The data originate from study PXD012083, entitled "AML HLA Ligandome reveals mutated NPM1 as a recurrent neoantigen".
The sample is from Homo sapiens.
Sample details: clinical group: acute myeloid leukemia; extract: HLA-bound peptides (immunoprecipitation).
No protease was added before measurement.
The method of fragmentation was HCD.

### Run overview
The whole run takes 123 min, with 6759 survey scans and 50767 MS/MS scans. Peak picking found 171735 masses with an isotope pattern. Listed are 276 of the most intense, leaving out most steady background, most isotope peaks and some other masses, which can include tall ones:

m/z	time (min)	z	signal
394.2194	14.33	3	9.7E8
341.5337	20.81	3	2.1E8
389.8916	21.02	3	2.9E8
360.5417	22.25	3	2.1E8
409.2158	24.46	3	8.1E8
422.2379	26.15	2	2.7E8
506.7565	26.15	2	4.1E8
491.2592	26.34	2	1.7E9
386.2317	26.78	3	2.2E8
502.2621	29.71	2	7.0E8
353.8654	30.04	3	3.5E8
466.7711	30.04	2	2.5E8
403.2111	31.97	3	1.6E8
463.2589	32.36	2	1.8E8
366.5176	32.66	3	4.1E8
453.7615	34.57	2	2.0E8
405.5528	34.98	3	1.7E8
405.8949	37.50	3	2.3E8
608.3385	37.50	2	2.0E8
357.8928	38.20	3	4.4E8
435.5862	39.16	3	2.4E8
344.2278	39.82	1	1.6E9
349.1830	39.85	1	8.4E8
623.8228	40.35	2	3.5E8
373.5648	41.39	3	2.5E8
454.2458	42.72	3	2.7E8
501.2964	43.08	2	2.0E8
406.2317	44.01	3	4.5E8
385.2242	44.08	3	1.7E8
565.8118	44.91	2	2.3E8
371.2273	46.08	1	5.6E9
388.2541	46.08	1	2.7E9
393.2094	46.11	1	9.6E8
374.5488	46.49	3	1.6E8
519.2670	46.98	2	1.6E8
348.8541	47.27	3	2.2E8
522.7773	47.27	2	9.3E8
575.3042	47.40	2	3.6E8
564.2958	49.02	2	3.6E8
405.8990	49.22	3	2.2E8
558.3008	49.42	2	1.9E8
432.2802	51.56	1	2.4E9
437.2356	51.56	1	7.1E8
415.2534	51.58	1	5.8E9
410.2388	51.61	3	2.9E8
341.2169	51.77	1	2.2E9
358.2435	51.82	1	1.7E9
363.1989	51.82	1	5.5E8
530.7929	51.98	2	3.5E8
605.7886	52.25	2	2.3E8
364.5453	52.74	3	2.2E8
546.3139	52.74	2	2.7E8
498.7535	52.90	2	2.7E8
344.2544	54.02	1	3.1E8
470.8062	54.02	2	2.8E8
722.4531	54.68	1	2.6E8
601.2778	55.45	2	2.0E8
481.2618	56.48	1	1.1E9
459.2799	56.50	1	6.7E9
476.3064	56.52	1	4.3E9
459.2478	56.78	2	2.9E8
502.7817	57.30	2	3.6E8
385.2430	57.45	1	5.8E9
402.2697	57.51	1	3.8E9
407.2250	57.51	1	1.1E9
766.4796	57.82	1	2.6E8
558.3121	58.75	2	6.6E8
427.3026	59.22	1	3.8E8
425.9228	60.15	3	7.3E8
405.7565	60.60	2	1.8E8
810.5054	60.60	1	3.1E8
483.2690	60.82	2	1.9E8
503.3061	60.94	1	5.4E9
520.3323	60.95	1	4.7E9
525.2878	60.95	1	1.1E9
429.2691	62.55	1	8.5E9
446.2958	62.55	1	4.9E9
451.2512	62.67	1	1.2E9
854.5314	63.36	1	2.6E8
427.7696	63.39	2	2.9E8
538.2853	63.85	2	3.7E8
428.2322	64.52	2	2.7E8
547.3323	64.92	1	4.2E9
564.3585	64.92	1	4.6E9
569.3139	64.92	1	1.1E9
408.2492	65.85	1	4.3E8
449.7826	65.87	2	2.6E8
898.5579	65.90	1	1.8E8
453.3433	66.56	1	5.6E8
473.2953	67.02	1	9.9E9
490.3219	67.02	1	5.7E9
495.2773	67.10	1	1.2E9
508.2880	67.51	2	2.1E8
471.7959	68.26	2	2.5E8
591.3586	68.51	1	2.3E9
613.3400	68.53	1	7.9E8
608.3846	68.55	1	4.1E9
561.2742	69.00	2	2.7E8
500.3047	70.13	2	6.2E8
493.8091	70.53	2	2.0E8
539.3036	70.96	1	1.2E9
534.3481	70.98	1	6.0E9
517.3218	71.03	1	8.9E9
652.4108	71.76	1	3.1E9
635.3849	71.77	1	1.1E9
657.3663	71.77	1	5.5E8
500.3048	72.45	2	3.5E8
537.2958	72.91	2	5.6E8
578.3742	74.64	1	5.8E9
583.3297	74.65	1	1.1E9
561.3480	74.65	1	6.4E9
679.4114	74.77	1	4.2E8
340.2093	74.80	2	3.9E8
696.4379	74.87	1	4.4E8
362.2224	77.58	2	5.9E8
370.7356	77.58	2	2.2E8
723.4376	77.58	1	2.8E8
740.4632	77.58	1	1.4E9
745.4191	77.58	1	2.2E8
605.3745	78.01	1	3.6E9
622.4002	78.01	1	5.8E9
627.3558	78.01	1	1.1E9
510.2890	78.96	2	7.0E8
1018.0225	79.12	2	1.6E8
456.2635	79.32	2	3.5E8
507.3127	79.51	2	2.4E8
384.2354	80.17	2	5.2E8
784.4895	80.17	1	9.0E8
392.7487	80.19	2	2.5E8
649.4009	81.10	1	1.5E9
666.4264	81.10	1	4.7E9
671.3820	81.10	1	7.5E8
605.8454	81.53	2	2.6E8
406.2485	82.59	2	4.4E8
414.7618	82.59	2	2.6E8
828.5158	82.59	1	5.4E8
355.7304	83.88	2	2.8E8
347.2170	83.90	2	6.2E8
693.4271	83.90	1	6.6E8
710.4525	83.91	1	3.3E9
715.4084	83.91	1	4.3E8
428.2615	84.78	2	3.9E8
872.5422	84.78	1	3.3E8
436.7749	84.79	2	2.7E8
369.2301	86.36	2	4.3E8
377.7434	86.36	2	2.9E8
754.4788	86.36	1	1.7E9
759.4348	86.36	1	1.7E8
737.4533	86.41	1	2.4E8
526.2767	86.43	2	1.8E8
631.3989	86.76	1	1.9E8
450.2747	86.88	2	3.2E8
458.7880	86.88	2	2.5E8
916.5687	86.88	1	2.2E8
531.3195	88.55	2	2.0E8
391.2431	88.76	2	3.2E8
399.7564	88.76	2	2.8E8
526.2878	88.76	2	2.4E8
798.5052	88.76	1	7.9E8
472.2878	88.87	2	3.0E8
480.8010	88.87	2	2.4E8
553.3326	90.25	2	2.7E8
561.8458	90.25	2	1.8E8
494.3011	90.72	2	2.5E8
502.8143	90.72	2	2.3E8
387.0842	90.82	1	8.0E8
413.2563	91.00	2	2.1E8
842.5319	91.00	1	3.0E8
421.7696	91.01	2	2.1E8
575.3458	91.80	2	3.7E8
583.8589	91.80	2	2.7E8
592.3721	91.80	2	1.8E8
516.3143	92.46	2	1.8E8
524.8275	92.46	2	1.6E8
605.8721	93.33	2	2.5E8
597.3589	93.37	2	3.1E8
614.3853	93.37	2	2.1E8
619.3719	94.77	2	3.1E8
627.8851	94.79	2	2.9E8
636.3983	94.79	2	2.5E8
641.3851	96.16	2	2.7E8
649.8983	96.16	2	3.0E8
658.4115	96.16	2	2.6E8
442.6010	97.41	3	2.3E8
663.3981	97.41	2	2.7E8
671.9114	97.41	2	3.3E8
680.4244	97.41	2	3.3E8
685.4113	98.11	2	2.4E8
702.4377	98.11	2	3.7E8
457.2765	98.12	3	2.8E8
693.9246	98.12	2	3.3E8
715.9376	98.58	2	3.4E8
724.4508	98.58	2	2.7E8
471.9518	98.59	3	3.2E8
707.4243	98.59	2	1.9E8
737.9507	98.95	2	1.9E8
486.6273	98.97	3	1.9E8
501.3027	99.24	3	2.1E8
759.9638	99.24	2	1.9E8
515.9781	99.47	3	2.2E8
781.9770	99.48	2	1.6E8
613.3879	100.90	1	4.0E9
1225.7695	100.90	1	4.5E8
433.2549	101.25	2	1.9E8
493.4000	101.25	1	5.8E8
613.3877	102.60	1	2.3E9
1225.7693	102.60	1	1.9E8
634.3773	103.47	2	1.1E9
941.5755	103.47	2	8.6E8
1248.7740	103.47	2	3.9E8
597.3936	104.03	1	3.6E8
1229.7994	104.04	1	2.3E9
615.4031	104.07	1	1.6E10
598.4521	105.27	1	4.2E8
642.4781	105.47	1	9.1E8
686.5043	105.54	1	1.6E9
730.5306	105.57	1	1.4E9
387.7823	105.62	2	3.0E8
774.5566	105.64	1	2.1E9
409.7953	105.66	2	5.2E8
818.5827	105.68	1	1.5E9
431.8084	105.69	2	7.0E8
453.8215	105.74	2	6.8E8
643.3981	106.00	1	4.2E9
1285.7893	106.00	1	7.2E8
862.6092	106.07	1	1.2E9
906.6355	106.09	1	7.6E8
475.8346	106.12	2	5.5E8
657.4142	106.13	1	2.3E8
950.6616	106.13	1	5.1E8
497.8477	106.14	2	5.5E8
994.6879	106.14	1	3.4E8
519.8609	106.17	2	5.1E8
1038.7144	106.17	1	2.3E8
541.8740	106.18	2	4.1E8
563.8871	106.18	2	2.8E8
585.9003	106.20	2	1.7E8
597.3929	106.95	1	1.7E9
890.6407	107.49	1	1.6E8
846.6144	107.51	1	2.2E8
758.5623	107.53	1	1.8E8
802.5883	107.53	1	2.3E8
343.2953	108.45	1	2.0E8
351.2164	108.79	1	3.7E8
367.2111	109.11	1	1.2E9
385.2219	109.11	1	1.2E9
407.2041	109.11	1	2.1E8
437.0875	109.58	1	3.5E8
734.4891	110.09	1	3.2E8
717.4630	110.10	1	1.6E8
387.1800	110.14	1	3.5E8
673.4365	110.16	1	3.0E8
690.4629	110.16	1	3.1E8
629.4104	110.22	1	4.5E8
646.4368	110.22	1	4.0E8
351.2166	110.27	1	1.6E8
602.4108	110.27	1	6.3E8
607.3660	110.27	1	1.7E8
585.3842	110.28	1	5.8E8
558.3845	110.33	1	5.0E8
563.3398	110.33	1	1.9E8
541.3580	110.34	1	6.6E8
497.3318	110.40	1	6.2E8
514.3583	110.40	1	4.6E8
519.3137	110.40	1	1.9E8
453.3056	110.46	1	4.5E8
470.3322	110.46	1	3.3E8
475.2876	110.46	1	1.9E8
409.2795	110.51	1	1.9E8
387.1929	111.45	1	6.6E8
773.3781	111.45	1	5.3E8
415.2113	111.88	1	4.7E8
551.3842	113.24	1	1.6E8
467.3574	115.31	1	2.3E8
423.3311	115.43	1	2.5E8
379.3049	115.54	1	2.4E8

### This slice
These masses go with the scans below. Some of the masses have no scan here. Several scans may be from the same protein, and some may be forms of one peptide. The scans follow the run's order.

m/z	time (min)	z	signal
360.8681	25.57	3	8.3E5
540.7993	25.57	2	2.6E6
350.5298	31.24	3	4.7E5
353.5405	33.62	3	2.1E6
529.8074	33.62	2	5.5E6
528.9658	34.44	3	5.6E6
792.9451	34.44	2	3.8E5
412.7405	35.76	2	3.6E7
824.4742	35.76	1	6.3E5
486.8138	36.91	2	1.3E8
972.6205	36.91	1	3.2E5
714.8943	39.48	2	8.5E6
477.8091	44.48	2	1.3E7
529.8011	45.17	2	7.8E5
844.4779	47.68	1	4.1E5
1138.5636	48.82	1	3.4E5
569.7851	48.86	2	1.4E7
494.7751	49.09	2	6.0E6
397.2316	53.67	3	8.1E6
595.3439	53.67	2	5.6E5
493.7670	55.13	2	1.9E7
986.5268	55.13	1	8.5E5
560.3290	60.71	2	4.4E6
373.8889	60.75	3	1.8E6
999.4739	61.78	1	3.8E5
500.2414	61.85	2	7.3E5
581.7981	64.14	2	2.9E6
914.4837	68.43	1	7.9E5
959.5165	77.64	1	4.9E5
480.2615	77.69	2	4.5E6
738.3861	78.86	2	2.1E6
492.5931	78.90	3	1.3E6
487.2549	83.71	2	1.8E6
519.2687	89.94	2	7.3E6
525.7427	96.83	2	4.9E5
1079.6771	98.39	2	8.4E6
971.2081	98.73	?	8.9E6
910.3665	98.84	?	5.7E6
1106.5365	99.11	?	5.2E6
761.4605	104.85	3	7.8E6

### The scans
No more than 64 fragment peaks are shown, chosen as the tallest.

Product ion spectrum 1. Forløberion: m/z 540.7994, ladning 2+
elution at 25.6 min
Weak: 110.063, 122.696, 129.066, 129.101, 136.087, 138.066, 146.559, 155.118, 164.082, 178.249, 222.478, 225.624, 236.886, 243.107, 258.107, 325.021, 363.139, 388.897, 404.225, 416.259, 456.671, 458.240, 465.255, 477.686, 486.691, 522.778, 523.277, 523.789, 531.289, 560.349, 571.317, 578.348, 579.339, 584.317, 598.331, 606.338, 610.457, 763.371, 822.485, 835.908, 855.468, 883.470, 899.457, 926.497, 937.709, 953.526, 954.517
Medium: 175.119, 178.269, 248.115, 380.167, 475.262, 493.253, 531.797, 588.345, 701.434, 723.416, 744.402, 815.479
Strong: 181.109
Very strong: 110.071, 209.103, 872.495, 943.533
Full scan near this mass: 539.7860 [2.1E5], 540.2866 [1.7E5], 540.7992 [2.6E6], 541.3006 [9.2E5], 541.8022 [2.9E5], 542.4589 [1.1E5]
Suggested sequence: HAGNIIATQR - 99%
Peak identities: 872.495 y(8) | 943.533 y(9) | 209.103 b(2) | 110.071 imm(H) | 181.109 a(2) | 531.797 p-H2O^2 | 588.345 y(5) | 815.479 y(7) | 475.262 y(4) | 175.119 y(1) | 701.434 y(6) | 248.115 b(3)-H2O | 493.253 b(5) | 380.167 b(4) | 606.338 b(6) | 465.255 a(5) | 404.225 y(3) | 926.497 y(9)-NH3 | 458.240 y(4)-NH3 | 363.139 b(4)-NH3 | 855.468 y(8)-NH3 | 571.317 y(5)-NH3 | 129.066 internal-AG | 243.107 internal-AGN

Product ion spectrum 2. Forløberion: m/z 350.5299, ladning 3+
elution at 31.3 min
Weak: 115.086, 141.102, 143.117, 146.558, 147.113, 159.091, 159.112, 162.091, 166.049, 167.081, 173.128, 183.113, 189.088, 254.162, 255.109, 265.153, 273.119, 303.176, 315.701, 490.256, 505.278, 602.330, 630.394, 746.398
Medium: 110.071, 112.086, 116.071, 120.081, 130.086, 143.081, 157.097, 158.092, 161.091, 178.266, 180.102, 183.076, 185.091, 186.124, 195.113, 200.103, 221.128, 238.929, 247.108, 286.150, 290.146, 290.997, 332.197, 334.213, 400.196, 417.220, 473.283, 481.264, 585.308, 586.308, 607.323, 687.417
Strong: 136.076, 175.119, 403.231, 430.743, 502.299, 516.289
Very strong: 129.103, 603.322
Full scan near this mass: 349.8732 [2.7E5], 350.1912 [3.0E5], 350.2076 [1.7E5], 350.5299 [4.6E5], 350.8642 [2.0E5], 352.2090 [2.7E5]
Suggested sequence: AQYGKVIDR - 99%
Peak identities: 175.119 y(1) | 136.076 imm(Y) | 502.299 y(4) | 403.231 y(3) | 687.417 y(6) | 290.146 y(2) | 183.076 b(2)-NH3 | 200.103 b(2) | 481.264 y(8)-NH3^2 | 112.086 imm(R-NH3) | 158.092 y(1)-NH3 | 630.394 y(5) | 315.701 y(5)^2 | 273.119 y(2)-NH3

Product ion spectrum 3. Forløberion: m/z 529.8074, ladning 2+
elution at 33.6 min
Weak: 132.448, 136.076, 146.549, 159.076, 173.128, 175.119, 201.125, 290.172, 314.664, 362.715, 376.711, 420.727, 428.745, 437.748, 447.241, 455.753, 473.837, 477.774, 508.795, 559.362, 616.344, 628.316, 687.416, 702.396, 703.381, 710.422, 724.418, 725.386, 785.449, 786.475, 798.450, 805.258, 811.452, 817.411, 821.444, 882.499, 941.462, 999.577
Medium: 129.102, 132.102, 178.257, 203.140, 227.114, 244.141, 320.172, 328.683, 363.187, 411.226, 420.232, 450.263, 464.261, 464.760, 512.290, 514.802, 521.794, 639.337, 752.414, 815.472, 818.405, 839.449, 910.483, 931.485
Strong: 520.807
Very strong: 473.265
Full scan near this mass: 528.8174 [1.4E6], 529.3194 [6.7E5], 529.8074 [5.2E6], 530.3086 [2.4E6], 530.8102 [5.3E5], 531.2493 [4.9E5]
Suggested sequence: SRQQRLSAL - 99%
Peak identities: 520.807 p-H2O^2 | 839.449 b(7)-NH3 | 815.472 y(7) | 910.483 b(8)-NH3 | 328.683 b(5)^2 | 227.114 b(2)-NH3 | 639.337 b(5)-NH3 | 752.414 b(6)-NH3 | 203.140 y(2) | 132.102 y(1) | 320.172 b(5)-NH3^2 | 420.232 b(7)-NH3^2 | 464.760 b(8)^2 13C | 464.261 b(8)^2 | 244.141 b(2) | 687.416 y(6) | 559.362 y(5) | 428.745 b(7)^2 | 455.753 b(8)-NH3^2 | 477.774 y(8)-NH3^2 | 798.450 y(7)-NH3 | 290.172 y(3) | 376.711 b(6)-NH3^2

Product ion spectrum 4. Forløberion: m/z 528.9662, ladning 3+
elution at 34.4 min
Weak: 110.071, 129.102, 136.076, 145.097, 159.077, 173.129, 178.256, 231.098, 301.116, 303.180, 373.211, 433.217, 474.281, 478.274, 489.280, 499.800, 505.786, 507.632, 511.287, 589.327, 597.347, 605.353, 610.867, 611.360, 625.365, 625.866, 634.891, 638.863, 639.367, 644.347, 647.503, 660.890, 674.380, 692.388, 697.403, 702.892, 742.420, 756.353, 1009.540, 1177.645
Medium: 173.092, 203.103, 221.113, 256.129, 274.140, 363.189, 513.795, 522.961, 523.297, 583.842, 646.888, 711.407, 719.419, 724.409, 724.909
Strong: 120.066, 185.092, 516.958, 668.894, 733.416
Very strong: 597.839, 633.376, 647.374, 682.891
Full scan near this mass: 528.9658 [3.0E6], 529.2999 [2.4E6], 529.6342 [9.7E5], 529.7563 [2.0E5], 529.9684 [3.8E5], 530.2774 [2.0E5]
Suggested sequence: RVSVQRTQAPAVATT - 90%
Peak identities: 682.891 b(13)^2 | 647.374 b(12)^2 | 597.839 b(11)^2 | 120.066 y(1) | 733.416 b(14)^2 | 221.113 y(2) | 523.297 p-H2O^3 13C | 522.961 p-H2O^3 | 203.103 y(2)-H2O | 274.140 y(3)-H2O | 513.795 b(9)^2 | 724.909 b(14)-NH3^2 | 724.409 b(14)-H2O^2 | 173.092 internal-AT | 639.367 b(12)-NH3^2 13C | 589.327 b(11)-NH3^2 | 638.863 b(12)-NH3^2 | 478.274 b(8)^2 | 1177.645 b(11)-NH3 | 373.211 y(4)-H2O | 674.380 b(13)-NH3^2 | 145.097 internal-AT-CO

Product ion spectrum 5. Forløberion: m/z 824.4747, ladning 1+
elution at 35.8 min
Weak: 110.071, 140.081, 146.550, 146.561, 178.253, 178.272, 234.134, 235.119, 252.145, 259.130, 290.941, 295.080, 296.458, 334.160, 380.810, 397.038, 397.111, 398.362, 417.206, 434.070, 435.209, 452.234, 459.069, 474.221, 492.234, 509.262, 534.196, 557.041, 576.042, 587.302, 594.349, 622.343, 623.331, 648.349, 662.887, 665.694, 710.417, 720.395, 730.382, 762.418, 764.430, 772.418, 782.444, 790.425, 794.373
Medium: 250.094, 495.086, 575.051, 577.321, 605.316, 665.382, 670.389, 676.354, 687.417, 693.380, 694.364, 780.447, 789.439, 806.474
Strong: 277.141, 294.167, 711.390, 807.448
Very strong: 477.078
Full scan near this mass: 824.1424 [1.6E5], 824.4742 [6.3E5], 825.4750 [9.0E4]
Suggested sequence: HRGTGIAL - 95%
Peak identities: 807.448 p-NH3 | 294.167 b(2) | 676.354 b(7)-NH3 | 605.316 b(6)-NH3 | 806.474 p-H2O | 670.389 y(7)-NH3 | 693.380 b(7) | 665.382 a(7) | 687.417 y(7) | 110.071 imm(H) | 492.234 b(5)-NH3 | 594.349 a(6) | 622.343 b(6) | 509.262 b(5) | 435.209 b(4)-NH3 | 452.234 b(4)

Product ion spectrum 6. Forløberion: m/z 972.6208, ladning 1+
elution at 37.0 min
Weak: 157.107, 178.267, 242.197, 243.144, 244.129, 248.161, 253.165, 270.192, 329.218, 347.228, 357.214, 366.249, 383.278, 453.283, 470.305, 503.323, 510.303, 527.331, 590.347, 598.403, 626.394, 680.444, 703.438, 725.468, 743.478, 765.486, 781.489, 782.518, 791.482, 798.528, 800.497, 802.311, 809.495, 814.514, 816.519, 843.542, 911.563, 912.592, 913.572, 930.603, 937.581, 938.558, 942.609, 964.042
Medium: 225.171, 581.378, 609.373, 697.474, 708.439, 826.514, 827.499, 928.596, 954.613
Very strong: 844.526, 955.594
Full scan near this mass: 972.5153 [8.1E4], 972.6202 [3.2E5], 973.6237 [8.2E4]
Suggested sequence: RILSGVVTK - 99%
Peak identities: 955.594 p-NH3 | 954.613 p-H2O | 609.373 b(6)-NH3 | 826.514 b(8) | 708.439 b(7)-NH3 | 697.474 a(7) | 510.303 b(5)-NH3 | 725.468 b(7) | 809.495 b(8)-NH3 | 598.403 a(6) | 703.438 y(7) | 248.161 y(2) | 590.347 y(6) | 347.228 y(3) | 626.394 b(6) | 503.323 y(5) | 470.305 b(4) | 816.519 y(8) | 527.331 b(5) | 453.283 b(4)-NH3 | 383.278 b(3) | 244.129 internal-SGV | 270.192 b(2) | 357.214 internal-LSGV | 242.197 a(2) | 329.218 y(3)-H2O

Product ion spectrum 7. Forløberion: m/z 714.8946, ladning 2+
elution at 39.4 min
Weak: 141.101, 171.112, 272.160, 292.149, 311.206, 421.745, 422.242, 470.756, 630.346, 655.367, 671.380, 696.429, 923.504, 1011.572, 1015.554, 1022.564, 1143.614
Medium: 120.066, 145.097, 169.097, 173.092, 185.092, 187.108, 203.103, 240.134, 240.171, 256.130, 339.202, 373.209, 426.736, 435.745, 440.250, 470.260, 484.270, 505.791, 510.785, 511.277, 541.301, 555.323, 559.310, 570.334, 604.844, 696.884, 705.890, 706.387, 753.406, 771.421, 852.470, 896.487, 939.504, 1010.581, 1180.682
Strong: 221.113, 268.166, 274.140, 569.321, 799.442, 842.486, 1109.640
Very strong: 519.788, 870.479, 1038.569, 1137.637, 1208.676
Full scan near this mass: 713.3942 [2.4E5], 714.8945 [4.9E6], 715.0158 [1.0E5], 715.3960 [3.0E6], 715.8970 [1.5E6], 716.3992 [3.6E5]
Compared with scan 4, the neutral mass is about 156.10 Da lighter. Recurring here: that scan's y(1) and y(2). Shifted by that mass, divided by the ion's charge: that scan's b(9)^2 to 435.745 (b(8)^2 here), b(11)^2 to 519.788 (b(10)^2 here), b(12)^2 to 569.321 (b(11)^2 here), b(13)^2 to 604.844 (b(12)^2 here), b(14)^2 to 655.367 (b(13)^2 here).
Suggested sequence: VSVQRTQAPAVATT - 99%
Peak identities: 870.479 b(8) | 1038.569 b(10) | 519.788 b(10)^2 | 1137.637 b(11) | 1208.676 b(12) | 221.113 y(2) | 1109.640 a(11) | 842.486 a(8) | 268.166 b(3)-H2O | 799.442 b(7) | 274.140 y(3)-H2O | 569.321 b(11)^2 | 203.103 y(2)-H2O | 1180.682 a(12) | 484.270 b(9)^2 | 169.097 b(2)-H2O | 173.092 internal-AT | 339.202 internal-APAV | 559.310 y(6) | 1010.581 a(10) | 435.745 b(8)^2 | 852.470 b(8)-H2O | 373.209 y(4)-H2O | 511.277 b(10)-NH3^2 | 510.785 b(10)-H2O^2 | 604.844 b(12)^2 | 120.066 y(1) | 187.108 b(2) | 706.387 p-NH3^2 | 145.097 internal-AT-CO | 426.736 b(8)-H2O^2 | 541.301 y(6)-H2O | 240.134 internal-APA | 705.890 p-H2O^2 | 440.250 internal-PAVAT | 570.334 b(5) | 272.160 internal-VAT | 655.367 b(13)^2 | 1143.614 y(11) | 671.380 b(6) | 292.149 y(3) | 630.346 y(7) | 1015.554 y(10) | 171.112 internal-AV

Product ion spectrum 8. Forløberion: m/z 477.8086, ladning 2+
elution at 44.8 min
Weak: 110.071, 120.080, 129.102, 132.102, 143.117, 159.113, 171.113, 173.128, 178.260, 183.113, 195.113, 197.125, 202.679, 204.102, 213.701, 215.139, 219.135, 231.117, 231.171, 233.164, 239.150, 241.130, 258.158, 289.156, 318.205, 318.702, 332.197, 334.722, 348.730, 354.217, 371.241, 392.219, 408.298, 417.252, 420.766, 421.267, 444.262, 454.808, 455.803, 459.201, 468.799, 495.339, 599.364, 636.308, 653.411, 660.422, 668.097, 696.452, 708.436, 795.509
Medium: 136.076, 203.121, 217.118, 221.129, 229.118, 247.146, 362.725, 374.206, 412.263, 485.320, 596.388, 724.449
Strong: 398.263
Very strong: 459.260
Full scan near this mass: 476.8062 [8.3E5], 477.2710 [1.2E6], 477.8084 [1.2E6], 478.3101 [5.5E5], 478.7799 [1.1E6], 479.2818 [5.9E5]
Suggested sequence: TRLPKGAVL - 99%
Peak identities: 362.725 b(7)^2 | 724.449 b(7) | 596.388 b(5) | 412.263 b(8)^2 | 371.241 b(3) | 696.452 a(7) | 132.102 y(1) | 231.171 y(2) | 241.130 b(2)-NH3 | 318.205 b(6)-H2O^2 | 653.411 b(6) | 468.799 p-H2O^2 | 354.217 b(3)-NH3 | 258.158 b(2)

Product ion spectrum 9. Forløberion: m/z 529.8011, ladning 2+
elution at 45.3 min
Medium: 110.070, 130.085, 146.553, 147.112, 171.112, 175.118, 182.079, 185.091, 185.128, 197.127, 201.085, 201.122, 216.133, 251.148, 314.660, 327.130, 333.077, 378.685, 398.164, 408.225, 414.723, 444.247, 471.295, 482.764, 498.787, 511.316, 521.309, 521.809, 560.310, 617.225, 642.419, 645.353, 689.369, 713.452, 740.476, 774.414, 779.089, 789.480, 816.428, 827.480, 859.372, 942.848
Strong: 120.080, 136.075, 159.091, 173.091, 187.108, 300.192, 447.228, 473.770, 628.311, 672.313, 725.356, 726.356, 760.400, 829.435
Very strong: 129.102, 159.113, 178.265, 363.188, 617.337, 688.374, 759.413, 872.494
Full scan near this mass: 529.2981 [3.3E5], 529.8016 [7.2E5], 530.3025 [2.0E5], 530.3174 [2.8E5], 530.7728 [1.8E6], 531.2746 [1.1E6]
Suggested sequence: SVIAAGISQGR - 99%
Peak identities: 759.413 y(8) | 688.374 y(7) | 617.337 y(6) | 159.113 a(2) | 872.494 y(9) | 187.108 b(2) | 300.192 b(3) | 447.228 y(4) | 560.310 y(5) | 175.118 y(1)

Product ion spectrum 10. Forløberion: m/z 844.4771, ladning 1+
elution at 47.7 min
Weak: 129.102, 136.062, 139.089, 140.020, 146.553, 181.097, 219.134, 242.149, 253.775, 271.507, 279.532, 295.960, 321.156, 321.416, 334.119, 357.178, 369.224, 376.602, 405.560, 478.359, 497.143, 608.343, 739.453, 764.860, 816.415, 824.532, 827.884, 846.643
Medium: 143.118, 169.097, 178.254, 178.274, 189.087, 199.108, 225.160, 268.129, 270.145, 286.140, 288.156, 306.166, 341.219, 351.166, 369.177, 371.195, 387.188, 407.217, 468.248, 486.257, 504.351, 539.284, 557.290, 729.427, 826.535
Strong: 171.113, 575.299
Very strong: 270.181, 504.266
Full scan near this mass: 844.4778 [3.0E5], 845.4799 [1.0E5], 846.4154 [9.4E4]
Suggested sequence: AVVAPTSTV - 99%
Peak identities: 504.266 y(5) | 270.181 b(3) | 171.113 b(2) | 575.299 y(6) | 341.219 b(4) | 199.108 internal-PT | 270.145 internal-APT | 268.129 internal-PTS-H2O | 486.257 y(5)-H2O | 286.140 internal-PTS | 189.087 internal-TS | 387.188 internal-PTST | 143.118 a(2) | 306.166 y(3) | 169.097 internal-AP | 557.290 y(6)-H2O | 288.156 y(3)-H2O | 407.217 y(4) | 357.178 internal-APTS | 608.343 b(7)-H2O | 181.097 internal-PT-H2O | 219.134 y(2)

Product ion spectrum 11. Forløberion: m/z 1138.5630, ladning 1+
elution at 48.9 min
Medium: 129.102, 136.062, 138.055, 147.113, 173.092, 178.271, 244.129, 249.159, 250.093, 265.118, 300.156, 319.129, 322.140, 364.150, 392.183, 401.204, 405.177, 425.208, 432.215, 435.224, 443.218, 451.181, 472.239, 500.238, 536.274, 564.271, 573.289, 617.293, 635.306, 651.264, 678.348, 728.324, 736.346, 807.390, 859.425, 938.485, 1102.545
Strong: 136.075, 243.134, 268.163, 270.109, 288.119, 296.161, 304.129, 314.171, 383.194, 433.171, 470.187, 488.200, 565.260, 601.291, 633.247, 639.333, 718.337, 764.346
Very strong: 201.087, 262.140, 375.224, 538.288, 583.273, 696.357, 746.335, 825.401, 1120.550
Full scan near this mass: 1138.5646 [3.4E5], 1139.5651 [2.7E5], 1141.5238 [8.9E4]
Suggested sequence: EAIEGTYIDK - 99%
Peak identities: 696.357 y(6) | 538.288 y(4) | 583.273 b(6)-H2O | 262.140 y(2) | 1120.550 p-H2O | 825.401 y(7) | 746.335 b(7)-H2O | 201.087 b(2) | 375.224 y(3) | 314.171 b(3) | 304.129 internal-GTY-H2O | 764.346 b(7) | 136.075 imm(Y) | 243.134 internal-IE | 639.333 y(5) | 270.109 internal-EGT-H2O | 288.119 internal-EGT | 147.113 y(1) | 807.390 y(7)-H2O | 938.485 y(8) | 322.140 internal-GTY | 451.181 internal-EGTY | 443.218 b(4) | 392.183 internal-YID | 265.118 internal-TY | 244.129 y(2)-H2O | 300.156 internal-IEG | 129.102 y(1)-H2O | 472.239 a(5) | 173.092 a(2) | 401.204 internal-IEGT | 678.348 y(6)-H2O | 435.224 internal-GTYI | 500.238 b(5) | 859.425 b(8)-H2O

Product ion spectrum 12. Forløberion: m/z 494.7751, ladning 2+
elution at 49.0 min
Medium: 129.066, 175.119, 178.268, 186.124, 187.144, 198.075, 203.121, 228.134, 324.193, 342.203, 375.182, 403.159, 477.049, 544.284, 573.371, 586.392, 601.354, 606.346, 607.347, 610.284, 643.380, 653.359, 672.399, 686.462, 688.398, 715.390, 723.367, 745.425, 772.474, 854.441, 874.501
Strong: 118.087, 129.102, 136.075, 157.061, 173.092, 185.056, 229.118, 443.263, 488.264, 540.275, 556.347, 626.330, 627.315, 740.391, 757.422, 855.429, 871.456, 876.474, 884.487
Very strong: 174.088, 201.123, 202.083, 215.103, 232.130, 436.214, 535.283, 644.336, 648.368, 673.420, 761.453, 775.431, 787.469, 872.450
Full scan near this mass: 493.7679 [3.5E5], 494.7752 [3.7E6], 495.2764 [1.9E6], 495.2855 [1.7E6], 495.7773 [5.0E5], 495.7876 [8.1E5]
Suggested sequence: NSNSKILNV - 99%
Peak identities: 174.088 a(2) | 232.130 y(2) | 202.083 b(2) | 673.420 y(6) | 787.469 y(7) | 644.336 b(6) | 215.103 y(2)-NH3 | 118.087 y(1) | 757.422 b(7) | 443.263 internal-NSKI | 627.315 b(6)-NH3 | 740.391 b(7)-NH3 | 626.330 b(6)-H2O | 185.056 b(2)-NH3 | 874.501 y(8) | 586.392 y(5) | 854.441 b(8)-NH3 | 403.159 b(4)

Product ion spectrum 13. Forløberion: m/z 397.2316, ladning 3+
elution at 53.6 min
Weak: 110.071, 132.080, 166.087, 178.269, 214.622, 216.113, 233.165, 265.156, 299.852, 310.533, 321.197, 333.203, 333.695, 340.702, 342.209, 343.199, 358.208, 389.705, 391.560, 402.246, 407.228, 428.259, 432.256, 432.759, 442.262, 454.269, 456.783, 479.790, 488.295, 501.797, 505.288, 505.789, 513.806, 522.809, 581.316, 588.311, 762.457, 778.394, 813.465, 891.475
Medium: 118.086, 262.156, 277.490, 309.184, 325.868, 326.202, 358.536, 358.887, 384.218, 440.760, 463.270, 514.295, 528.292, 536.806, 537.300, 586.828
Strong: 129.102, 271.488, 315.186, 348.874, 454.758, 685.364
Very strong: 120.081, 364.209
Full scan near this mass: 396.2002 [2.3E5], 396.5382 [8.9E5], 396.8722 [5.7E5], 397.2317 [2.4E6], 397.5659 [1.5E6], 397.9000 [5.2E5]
Suggested sequence: DRRVRELFV - 95%
Peak identities: 120.081 imm(F) | 454.758 b(7)-NH3^2 | 528.292 b(8)-NH3^2 | 118.086 y(1) | 536.806 b(8)^2 | 463.270 b(7)^2 | 342.209 b(5)^2 | 391.560 p-NH3^3 | 265.156 y(2) | 454.269 b(7)-H2O^2 | 333.695 b(5)-NH3^2 | 214.622 b(3)^2 | 333.203 b(5)-H2O^2 | 762.457 y(6)

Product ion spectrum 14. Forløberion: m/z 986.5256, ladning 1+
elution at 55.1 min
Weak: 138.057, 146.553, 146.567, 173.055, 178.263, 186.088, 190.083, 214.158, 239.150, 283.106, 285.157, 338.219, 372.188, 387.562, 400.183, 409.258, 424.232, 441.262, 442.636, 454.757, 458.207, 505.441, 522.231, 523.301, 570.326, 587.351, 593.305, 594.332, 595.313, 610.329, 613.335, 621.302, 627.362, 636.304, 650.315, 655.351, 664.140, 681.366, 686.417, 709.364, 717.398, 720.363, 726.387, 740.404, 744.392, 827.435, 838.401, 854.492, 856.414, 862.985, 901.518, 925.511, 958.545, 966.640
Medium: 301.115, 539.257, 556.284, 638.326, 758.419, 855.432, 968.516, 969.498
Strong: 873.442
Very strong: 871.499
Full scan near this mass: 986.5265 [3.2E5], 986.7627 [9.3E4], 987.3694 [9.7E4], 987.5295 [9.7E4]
Suggested sequence: DGQVRVAEL - 99%
Peak identities: 871.499 y(8) | 301.115 b(3) | 855.432 b(8) | 969.498 p-NH3 | 556.284 b(5) | 638.326 b(6)-NH3 | 539.257 b(5)-NH3 | 968.516 p-H2O | 827.435 a(8) | 570.326 y(5)-NH3 | 709.364 b(7)-NH3 | 400.183 b(4) | 838.401 b(8)-NH3 | 655.351 b(6) | 726.387 b(7) | 587.351 y(5) | 186.088 internal-GQ | 686.417 y(6) | 372.188 a(4) | 173.055 b(2) | 285.157 internal-GQV

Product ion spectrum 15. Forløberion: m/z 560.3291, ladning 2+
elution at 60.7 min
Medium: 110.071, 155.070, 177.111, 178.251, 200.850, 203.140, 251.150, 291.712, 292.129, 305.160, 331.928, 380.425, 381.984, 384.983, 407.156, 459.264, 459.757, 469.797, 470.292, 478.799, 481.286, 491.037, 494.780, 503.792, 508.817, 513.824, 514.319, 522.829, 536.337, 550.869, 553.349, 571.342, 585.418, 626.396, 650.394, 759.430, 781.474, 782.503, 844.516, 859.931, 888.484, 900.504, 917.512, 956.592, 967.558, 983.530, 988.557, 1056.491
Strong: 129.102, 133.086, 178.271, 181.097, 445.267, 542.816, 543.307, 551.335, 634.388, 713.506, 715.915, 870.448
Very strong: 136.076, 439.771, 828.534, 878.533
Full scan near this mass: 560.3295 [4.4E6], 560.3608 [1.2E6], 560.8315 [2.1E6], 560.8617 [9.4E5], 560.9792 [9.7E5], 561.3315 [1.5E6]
Suggested sequence: YQDKRLLAL - 99%
Peak identities: 136.076 imm(Y) | 828.534 y(7) | 713.506 y(6) | 292.129 b(2) | 478.799 y(8)^2 | 470.292 y(8)-NH3^2 | 956.592 y(8) | 917.512 b(7) | 203.140 y(2) | 988.557 b(8) | 494.780 b(8)^2 | 459.264 b(7)^2 | 900.504 b(7)-NH3 | 469.797 y(8)-H2O^2 | 407.156 b(3)

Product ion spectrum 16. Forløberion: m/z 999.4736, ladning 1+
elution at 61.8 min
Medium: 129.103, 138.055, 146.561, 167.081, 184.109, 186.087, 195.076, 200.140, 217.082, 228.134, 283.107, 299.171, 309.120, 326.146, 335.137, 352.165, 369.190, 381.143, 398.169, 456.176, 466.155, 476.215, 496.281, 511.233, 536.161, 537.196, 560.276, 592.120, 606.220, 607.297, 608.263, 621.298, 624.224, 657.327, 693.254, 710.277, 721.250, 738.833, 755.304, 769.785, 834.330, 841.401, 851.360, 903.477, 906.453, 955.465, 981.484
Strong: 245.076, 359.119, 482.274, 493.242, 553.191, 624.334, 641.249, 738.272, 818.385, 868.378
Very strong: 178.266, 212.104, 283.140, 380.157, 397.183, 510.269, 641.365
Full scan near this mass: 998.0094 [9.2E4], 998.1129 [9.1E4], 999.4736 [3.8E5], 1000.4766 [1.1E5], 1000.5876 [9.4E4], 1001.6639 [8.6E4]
Suggested sequence: DENPNANLL - 99%
Peak identities: 397.183 internal-NPNA | 283.140 internal-PNA | 510.269 internal-PNANL | 641.365 y(6) | 641.249 b(6) | 359.119 b(3) | 245.076 b(2) | 624.334 y(6)-NH3 | 738.272 b(7)-NH3 | 868.378 b(8) | 553.191 b(5)-NH3 | 624.224 b(6)-NH3 | 299.171 internal-ANL | 217.082 a(2) | 755.304 b(7) | 851.360 b(8)-NH3 | 326.146 internal-NPN | 456.176 b(4)

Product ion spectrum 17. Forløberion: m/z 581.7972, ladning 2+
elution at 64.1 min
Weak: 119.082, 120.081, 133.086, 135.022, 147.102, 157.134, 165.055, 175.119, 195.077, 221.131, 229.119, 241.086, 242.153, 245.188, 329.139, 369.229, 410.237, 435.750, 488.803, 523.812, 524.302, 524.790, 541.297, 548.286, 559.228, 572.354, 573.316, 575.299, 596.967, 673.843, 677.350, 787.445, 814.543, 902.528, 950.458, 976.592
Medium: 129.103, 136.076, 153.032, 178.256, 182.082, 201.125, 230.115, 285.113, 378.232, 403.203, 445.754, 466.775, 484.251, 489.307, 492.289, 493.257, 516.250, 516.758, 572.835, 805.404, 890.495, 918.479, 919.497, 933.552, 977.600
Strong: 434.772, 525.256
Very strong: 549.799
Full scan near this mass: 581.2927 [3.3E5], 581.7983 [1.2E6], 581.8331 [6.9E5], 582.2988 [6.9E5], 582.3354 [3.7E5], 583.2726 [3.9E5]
Suggested sequence: no confident match

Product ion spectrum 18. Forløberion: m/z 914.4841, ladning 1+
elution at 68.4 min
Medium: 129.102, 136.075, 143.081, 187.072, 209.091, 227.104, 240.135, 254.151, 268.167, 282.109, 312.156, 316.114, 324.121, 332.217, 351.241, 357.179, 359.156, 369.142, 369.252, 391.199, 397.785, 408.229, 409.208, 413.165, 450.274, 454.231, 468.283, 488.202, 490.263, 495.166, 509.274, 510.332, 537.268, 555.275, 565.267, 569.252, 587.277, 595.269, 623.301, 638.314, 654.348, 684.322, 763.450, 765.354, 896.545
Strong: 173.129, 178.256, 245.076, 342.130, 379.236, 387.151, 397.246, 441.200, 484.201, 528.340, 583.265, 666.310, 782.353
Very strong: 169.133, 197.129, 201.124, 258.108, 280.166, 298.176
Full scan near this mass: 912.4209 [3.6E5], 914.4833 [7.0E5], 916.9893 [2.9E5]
Suggested sequence: AADEPVTVL - 99%
Peak identities: 298.176 internal-PVT | 280.166 internal-PVT-H2O | 258.108 b(3) | 342.130 internal-DEP | 387.151 b(4) | 528.340 y(5) | 441.200 internal-DEPV | 484.201 b(5) | 397.246 internal-PVTV | 666.310 b(7)-H2O | 583.265 b(6) | 359.156 a(4) | 316.114 internal-ADE | 510.332 y(5)-H2O | 143.081 b(2) | 684.322 b(7) | 324.121 internal-DEP-H2O | 555.275 a(6) | 369.142 b(4)-H2O | 413.165 internal-ADEP | 565.267 b(6)-H2O | 332.217 y(3)

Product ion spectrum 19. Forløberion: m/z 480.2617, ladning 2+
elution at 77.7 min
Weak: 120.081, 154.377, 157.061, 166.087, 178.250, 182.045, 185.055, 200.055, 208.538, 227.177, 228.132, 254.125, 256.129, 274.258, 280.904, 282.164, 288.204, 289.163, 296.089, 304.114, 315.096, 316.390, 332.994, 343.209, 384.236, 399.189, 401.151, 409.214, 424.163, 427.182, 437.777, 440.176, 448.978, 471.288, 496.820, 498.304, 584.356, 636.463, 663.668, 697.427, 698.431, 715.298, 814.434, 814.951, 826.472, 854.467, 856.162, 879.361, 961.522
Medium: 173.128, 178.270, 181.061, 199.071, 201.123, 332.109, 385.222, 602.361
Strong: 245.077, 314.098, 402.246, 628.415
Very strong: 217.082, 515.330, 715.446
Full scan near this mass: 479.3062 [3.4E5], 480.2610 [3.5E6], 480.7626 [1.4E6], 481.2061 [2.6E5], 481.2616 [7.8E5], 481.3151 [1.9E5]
Suggested sequence: DESLLNRL - 99%
Peak identities: 715.446 y(6) | 515.330 y(4) | 217.082 a(2) | 245.077 b(2) | 402.246 y(3) | 628.415 y(5) | 314.098 b(3)-H2O | 332.109 b(3) | 173.128 internal-SL-CO | 385.222 y(3)-NH3 | 201.123 internal-SL | 427.182 b(4)-H2O | 288.204 y(2) | 498.304 y(4)-NH3 | 384.236 y(3)-H2O | 228.132 internal-LN | 304.114 a(3) | 227.177 internal-LL | 826.472 y(7)-H2O

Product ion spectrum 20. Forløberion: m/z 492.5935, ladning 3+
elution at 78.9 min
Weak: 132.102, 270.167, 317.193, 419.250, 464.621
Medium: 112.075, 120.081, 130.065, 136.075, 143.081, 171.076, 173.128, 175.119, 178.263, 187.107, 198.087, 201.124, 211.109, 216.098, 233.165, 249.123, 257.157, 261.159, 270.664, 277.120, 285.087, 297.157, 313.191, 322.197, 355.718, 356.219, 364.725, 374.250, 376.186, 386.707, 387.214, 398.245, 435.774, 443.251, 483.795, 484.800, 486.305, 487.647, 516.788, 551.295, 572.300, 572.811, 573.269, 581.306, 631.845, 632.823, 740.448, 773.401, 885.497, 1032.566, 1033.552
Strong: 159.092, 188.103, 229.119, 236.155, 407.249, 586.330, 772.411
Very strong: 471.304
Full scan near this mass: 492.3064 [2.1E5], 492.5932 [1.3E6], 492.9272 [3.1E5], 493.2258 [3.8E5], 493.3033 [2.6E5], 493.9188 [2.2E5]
Suggested sequence: NTVEFLWDPAKR - 99%
Peak identities: 471.304 y(4) | 772.411 y(6) | 586.330 y(5) | 159.092 imm(W) | 236.155 y(4)^2 | 188.103 a(2) | 229.119 internal-VE | 885.497 y(7) | 516.788 y(8)^2 | 120.081 imm(F) | 277.120 internal-EF | 216.098 b(2) | 201.124 internal-TV | 249.123 internal-EF-CO | 1032.566 y(8) | 572.300 y(9)-H2O^2 | 175.119 y(1) | 581.306 y(9)^2 | 443.251 y(7)^2 | 233.165 internal-FL-CO | 386.707 y(6)^2 | 376.186 internal-VEF | 173.128 internal-TV-CO | 261.159 internal-FL | 198.087 b(2)-H2O | 297.157 b(3)-H2O | 374.250 y(3) | 573.269 b(5)-H2O | 211.109 internal-VE-H2O

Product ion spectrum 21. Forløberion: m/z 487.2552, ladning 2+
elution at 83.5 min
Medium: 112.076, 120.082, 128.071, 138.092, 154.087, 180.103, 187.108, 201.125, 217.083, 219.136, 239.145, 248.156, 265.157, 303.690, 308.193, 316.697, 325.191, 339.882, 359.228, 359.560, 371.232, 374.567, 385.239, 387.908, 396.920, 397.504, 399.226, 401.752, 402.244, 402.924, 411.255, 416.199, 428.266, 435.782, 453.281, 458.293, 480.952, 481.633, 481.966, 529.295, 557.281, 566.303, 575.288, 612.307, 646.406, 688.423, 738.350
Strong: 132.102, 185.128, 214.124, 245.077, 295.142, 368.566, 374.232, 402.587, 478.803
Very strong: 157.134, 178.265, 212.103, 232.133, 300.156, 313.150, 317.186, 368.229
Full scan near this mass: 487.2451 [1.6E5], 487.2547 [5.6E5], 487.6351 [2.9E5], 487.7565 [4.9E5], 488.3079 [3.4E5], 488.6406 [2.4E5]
Suggested sequence: ALDVPNTML - 50%
Peak identities: 300.156 b(3) | 157.134 a(2) | 132.102 y(1) | 185.128 b(2) | 371.232 a(4) | 557.281 y(5)-H2O | 399.226 b(4) | 575.288 y(5)

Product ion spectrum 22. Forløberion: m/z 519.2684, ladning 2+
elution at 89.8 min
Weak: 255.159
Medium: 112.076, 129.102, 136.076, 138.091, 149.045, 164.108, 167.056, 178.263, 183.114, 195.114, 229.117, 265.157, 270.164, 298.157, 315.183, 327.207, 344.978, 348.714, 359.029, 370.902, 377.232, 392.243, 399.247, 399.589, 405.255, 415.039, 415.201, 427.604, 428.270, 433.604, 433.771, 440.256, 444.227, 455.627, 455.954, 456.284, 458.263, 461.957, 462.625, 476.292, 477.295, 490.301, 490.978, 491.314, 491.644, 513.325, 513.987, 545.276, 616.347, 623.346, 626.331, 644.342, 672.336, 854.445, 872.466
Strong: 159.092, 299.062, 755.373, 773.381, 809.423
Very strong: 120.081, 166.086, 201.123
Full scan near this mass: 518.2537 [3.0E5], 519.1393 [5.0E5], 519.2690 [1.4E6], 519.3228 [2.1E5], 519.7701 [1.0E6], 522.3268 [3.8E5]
Suggested sequence: DLWKETVF - 98%
Peak identities: 166.086 y(1) | 201.123 a(2) | 120.081 imm(F) | 773.381 b(6) | 159.092 imm(W) | 755.373 b(6)-H2O | 809.423 y(6) | 644.342 a(5) | 229.117 b(2) | 672.336 b(5) | 315.183 internal-WK | 854.445 b(7)-H2O | 458.263 internal-KETV | 872.466 b(7) | 623.346 y(5) | 265.157 y(2) | 545.276 internal-WKET | 415.201 b(3) | 444.227 internal-WKE | 428.270 internal-LWK

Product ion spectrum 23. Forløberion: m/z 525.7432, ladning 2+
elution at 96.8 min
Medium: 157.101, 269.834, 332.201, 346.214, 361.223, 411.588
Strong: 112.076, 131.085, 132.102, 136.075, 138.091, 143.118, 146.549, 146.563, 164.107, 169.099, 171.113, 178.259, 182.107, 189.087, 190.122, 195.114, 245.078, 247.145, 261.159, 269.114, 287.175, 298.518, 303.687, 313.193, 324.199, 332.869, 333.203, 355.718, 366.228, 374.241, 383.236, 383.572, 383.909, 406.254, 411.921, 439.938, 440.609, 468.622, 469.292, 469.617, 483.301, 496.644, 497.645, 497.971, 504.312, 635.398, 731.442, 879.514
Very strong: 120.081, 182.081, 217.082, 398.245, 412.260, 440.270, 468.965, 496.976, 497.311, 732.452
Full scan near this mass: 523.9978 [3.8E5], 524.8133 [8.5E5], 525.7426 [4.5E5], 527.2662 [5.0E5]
Suggested sequence: unidentified

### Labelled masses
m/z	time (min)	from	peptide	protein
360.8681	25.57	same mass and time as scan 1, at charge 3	HAGNIIATQR	MRPL27
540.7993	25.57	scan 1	HAGNIIATQR	MRPL27
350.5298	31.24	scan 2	AQYGKVIDR	GMPS
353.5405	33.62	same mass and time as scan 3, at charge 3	SRQQRLSAL	DCAF5
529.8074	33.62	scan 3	SRQQRLSAL	DCAF5
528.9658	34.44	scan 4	RVSVQRTQAPAVATT	RPS2
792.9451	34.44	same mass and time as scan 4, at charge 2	RVSVQRTQAPAVATT	RPS2
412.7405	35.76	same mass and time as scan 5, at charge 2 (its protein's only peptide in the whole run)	HRGTGIAL	SDHC (rests on one peptide)
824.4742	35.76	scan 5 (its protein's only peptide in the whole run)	HRGTGIAL	SDHC (rests on one peptide)
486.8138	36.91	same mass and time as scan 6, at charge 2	RILSGVVTK	RPS11
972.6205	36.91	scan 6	RILSGVVTK	RPS11
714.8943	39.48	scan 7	VSVQRTQAPAVATT	RPS2
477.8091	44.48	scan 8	TRLPKGAVL	MRPL27
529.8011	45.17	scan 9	SVIAAGISQGR	CLCN7
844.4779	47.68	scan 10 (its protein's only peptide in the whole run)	AVVAPTSTV	MAZ (rests on one peptide)
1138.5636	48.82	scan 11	EAIEGTYIDK	RPS11
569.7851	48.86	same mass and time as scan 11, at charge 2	EAIEGTYIDK	RPS11
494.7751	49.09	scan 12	NSNSKILNV	KIF20B
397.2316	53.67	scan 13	DRRVRELFV	GMPS
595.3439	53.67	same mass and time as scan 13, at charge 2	DRRVRELFV	GMPS
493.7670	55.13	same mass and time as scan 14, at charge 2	DGQVRVAEL	DCAF8 (or a close relative)
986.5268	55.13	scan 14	DGQVRVAEL	DCAF8 (or a close relative)
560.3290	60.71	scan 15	YQDKRLLAL	DCAF5
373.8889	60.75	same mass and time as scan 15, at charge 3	YQDKRLLAL	DCAF5
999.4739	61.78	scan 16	DENPNANLL	PPP6R1
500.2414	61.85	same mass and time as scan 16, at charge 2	DENPNANLL	PPP6R1
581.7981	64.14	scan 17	no label	-
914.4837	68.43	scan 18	AADEPVTVL	DAG1
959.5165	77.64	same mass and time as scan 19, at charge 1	DESLLNRL	PPP6R1
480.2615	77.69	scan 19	DESLLNRL	PPP6R1
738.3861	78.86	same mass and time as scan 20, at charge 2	NTVEFLWDPAKR	TFCP2
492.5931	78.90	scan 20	NTVEFLWDPAKR	TFCP2
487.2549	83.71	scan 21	ALDVPNTML (uncertain)	PPP6R1, if the peptide is right
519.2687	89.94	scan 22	DLWKETVF	RPS2
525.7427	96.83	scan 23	no label	-
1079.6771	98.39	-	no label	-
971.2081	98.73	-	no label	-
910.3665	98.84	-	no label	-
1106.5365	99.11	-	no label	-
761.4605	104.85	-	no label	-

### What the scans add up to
- Scans 1 and 8: 2 peptides of Large ribosomal subunit protein bL27m (MRPL27, Q9P0M9). These scans cover residues 62-71 and 118-126 of its 148 residues.
- Scans 2 and 13: 2 peptides of GMP synthase [glutamine-hydrolyzing] (GMPS, P49915). These scans cover residues 35-50 of its 693 residues.
- Scans 3 and 15: 2 peptides of DDB1- and CUL4-associated factor 5 (DCAF5, Q96JK2). These scans cover residues 508-516 and 519-527 of its 942 residues.
- Scans 4, 7 and 22: 3 peptides of Small ribosomal subunit protein uS5 (RPS2, P15880). These scans cover residues 254-261 and 279-293 of its 293 residues.
- Scans 6 and 11: 2 peptides of Small ribosomal subunit protein uS17 (RPS11, P62280). These scans cover residues 49-58 and 71-79 of its 158 residues.
- Scans 16 and 19: 2 peptides of Serine/threonine-protein phosphatase 6 regulatory subunit 1 (PPP6R1, Q9UPN7). These scans cover residues 99-106 and 601-609 of its 881 residues. Scan 21 may belong here too.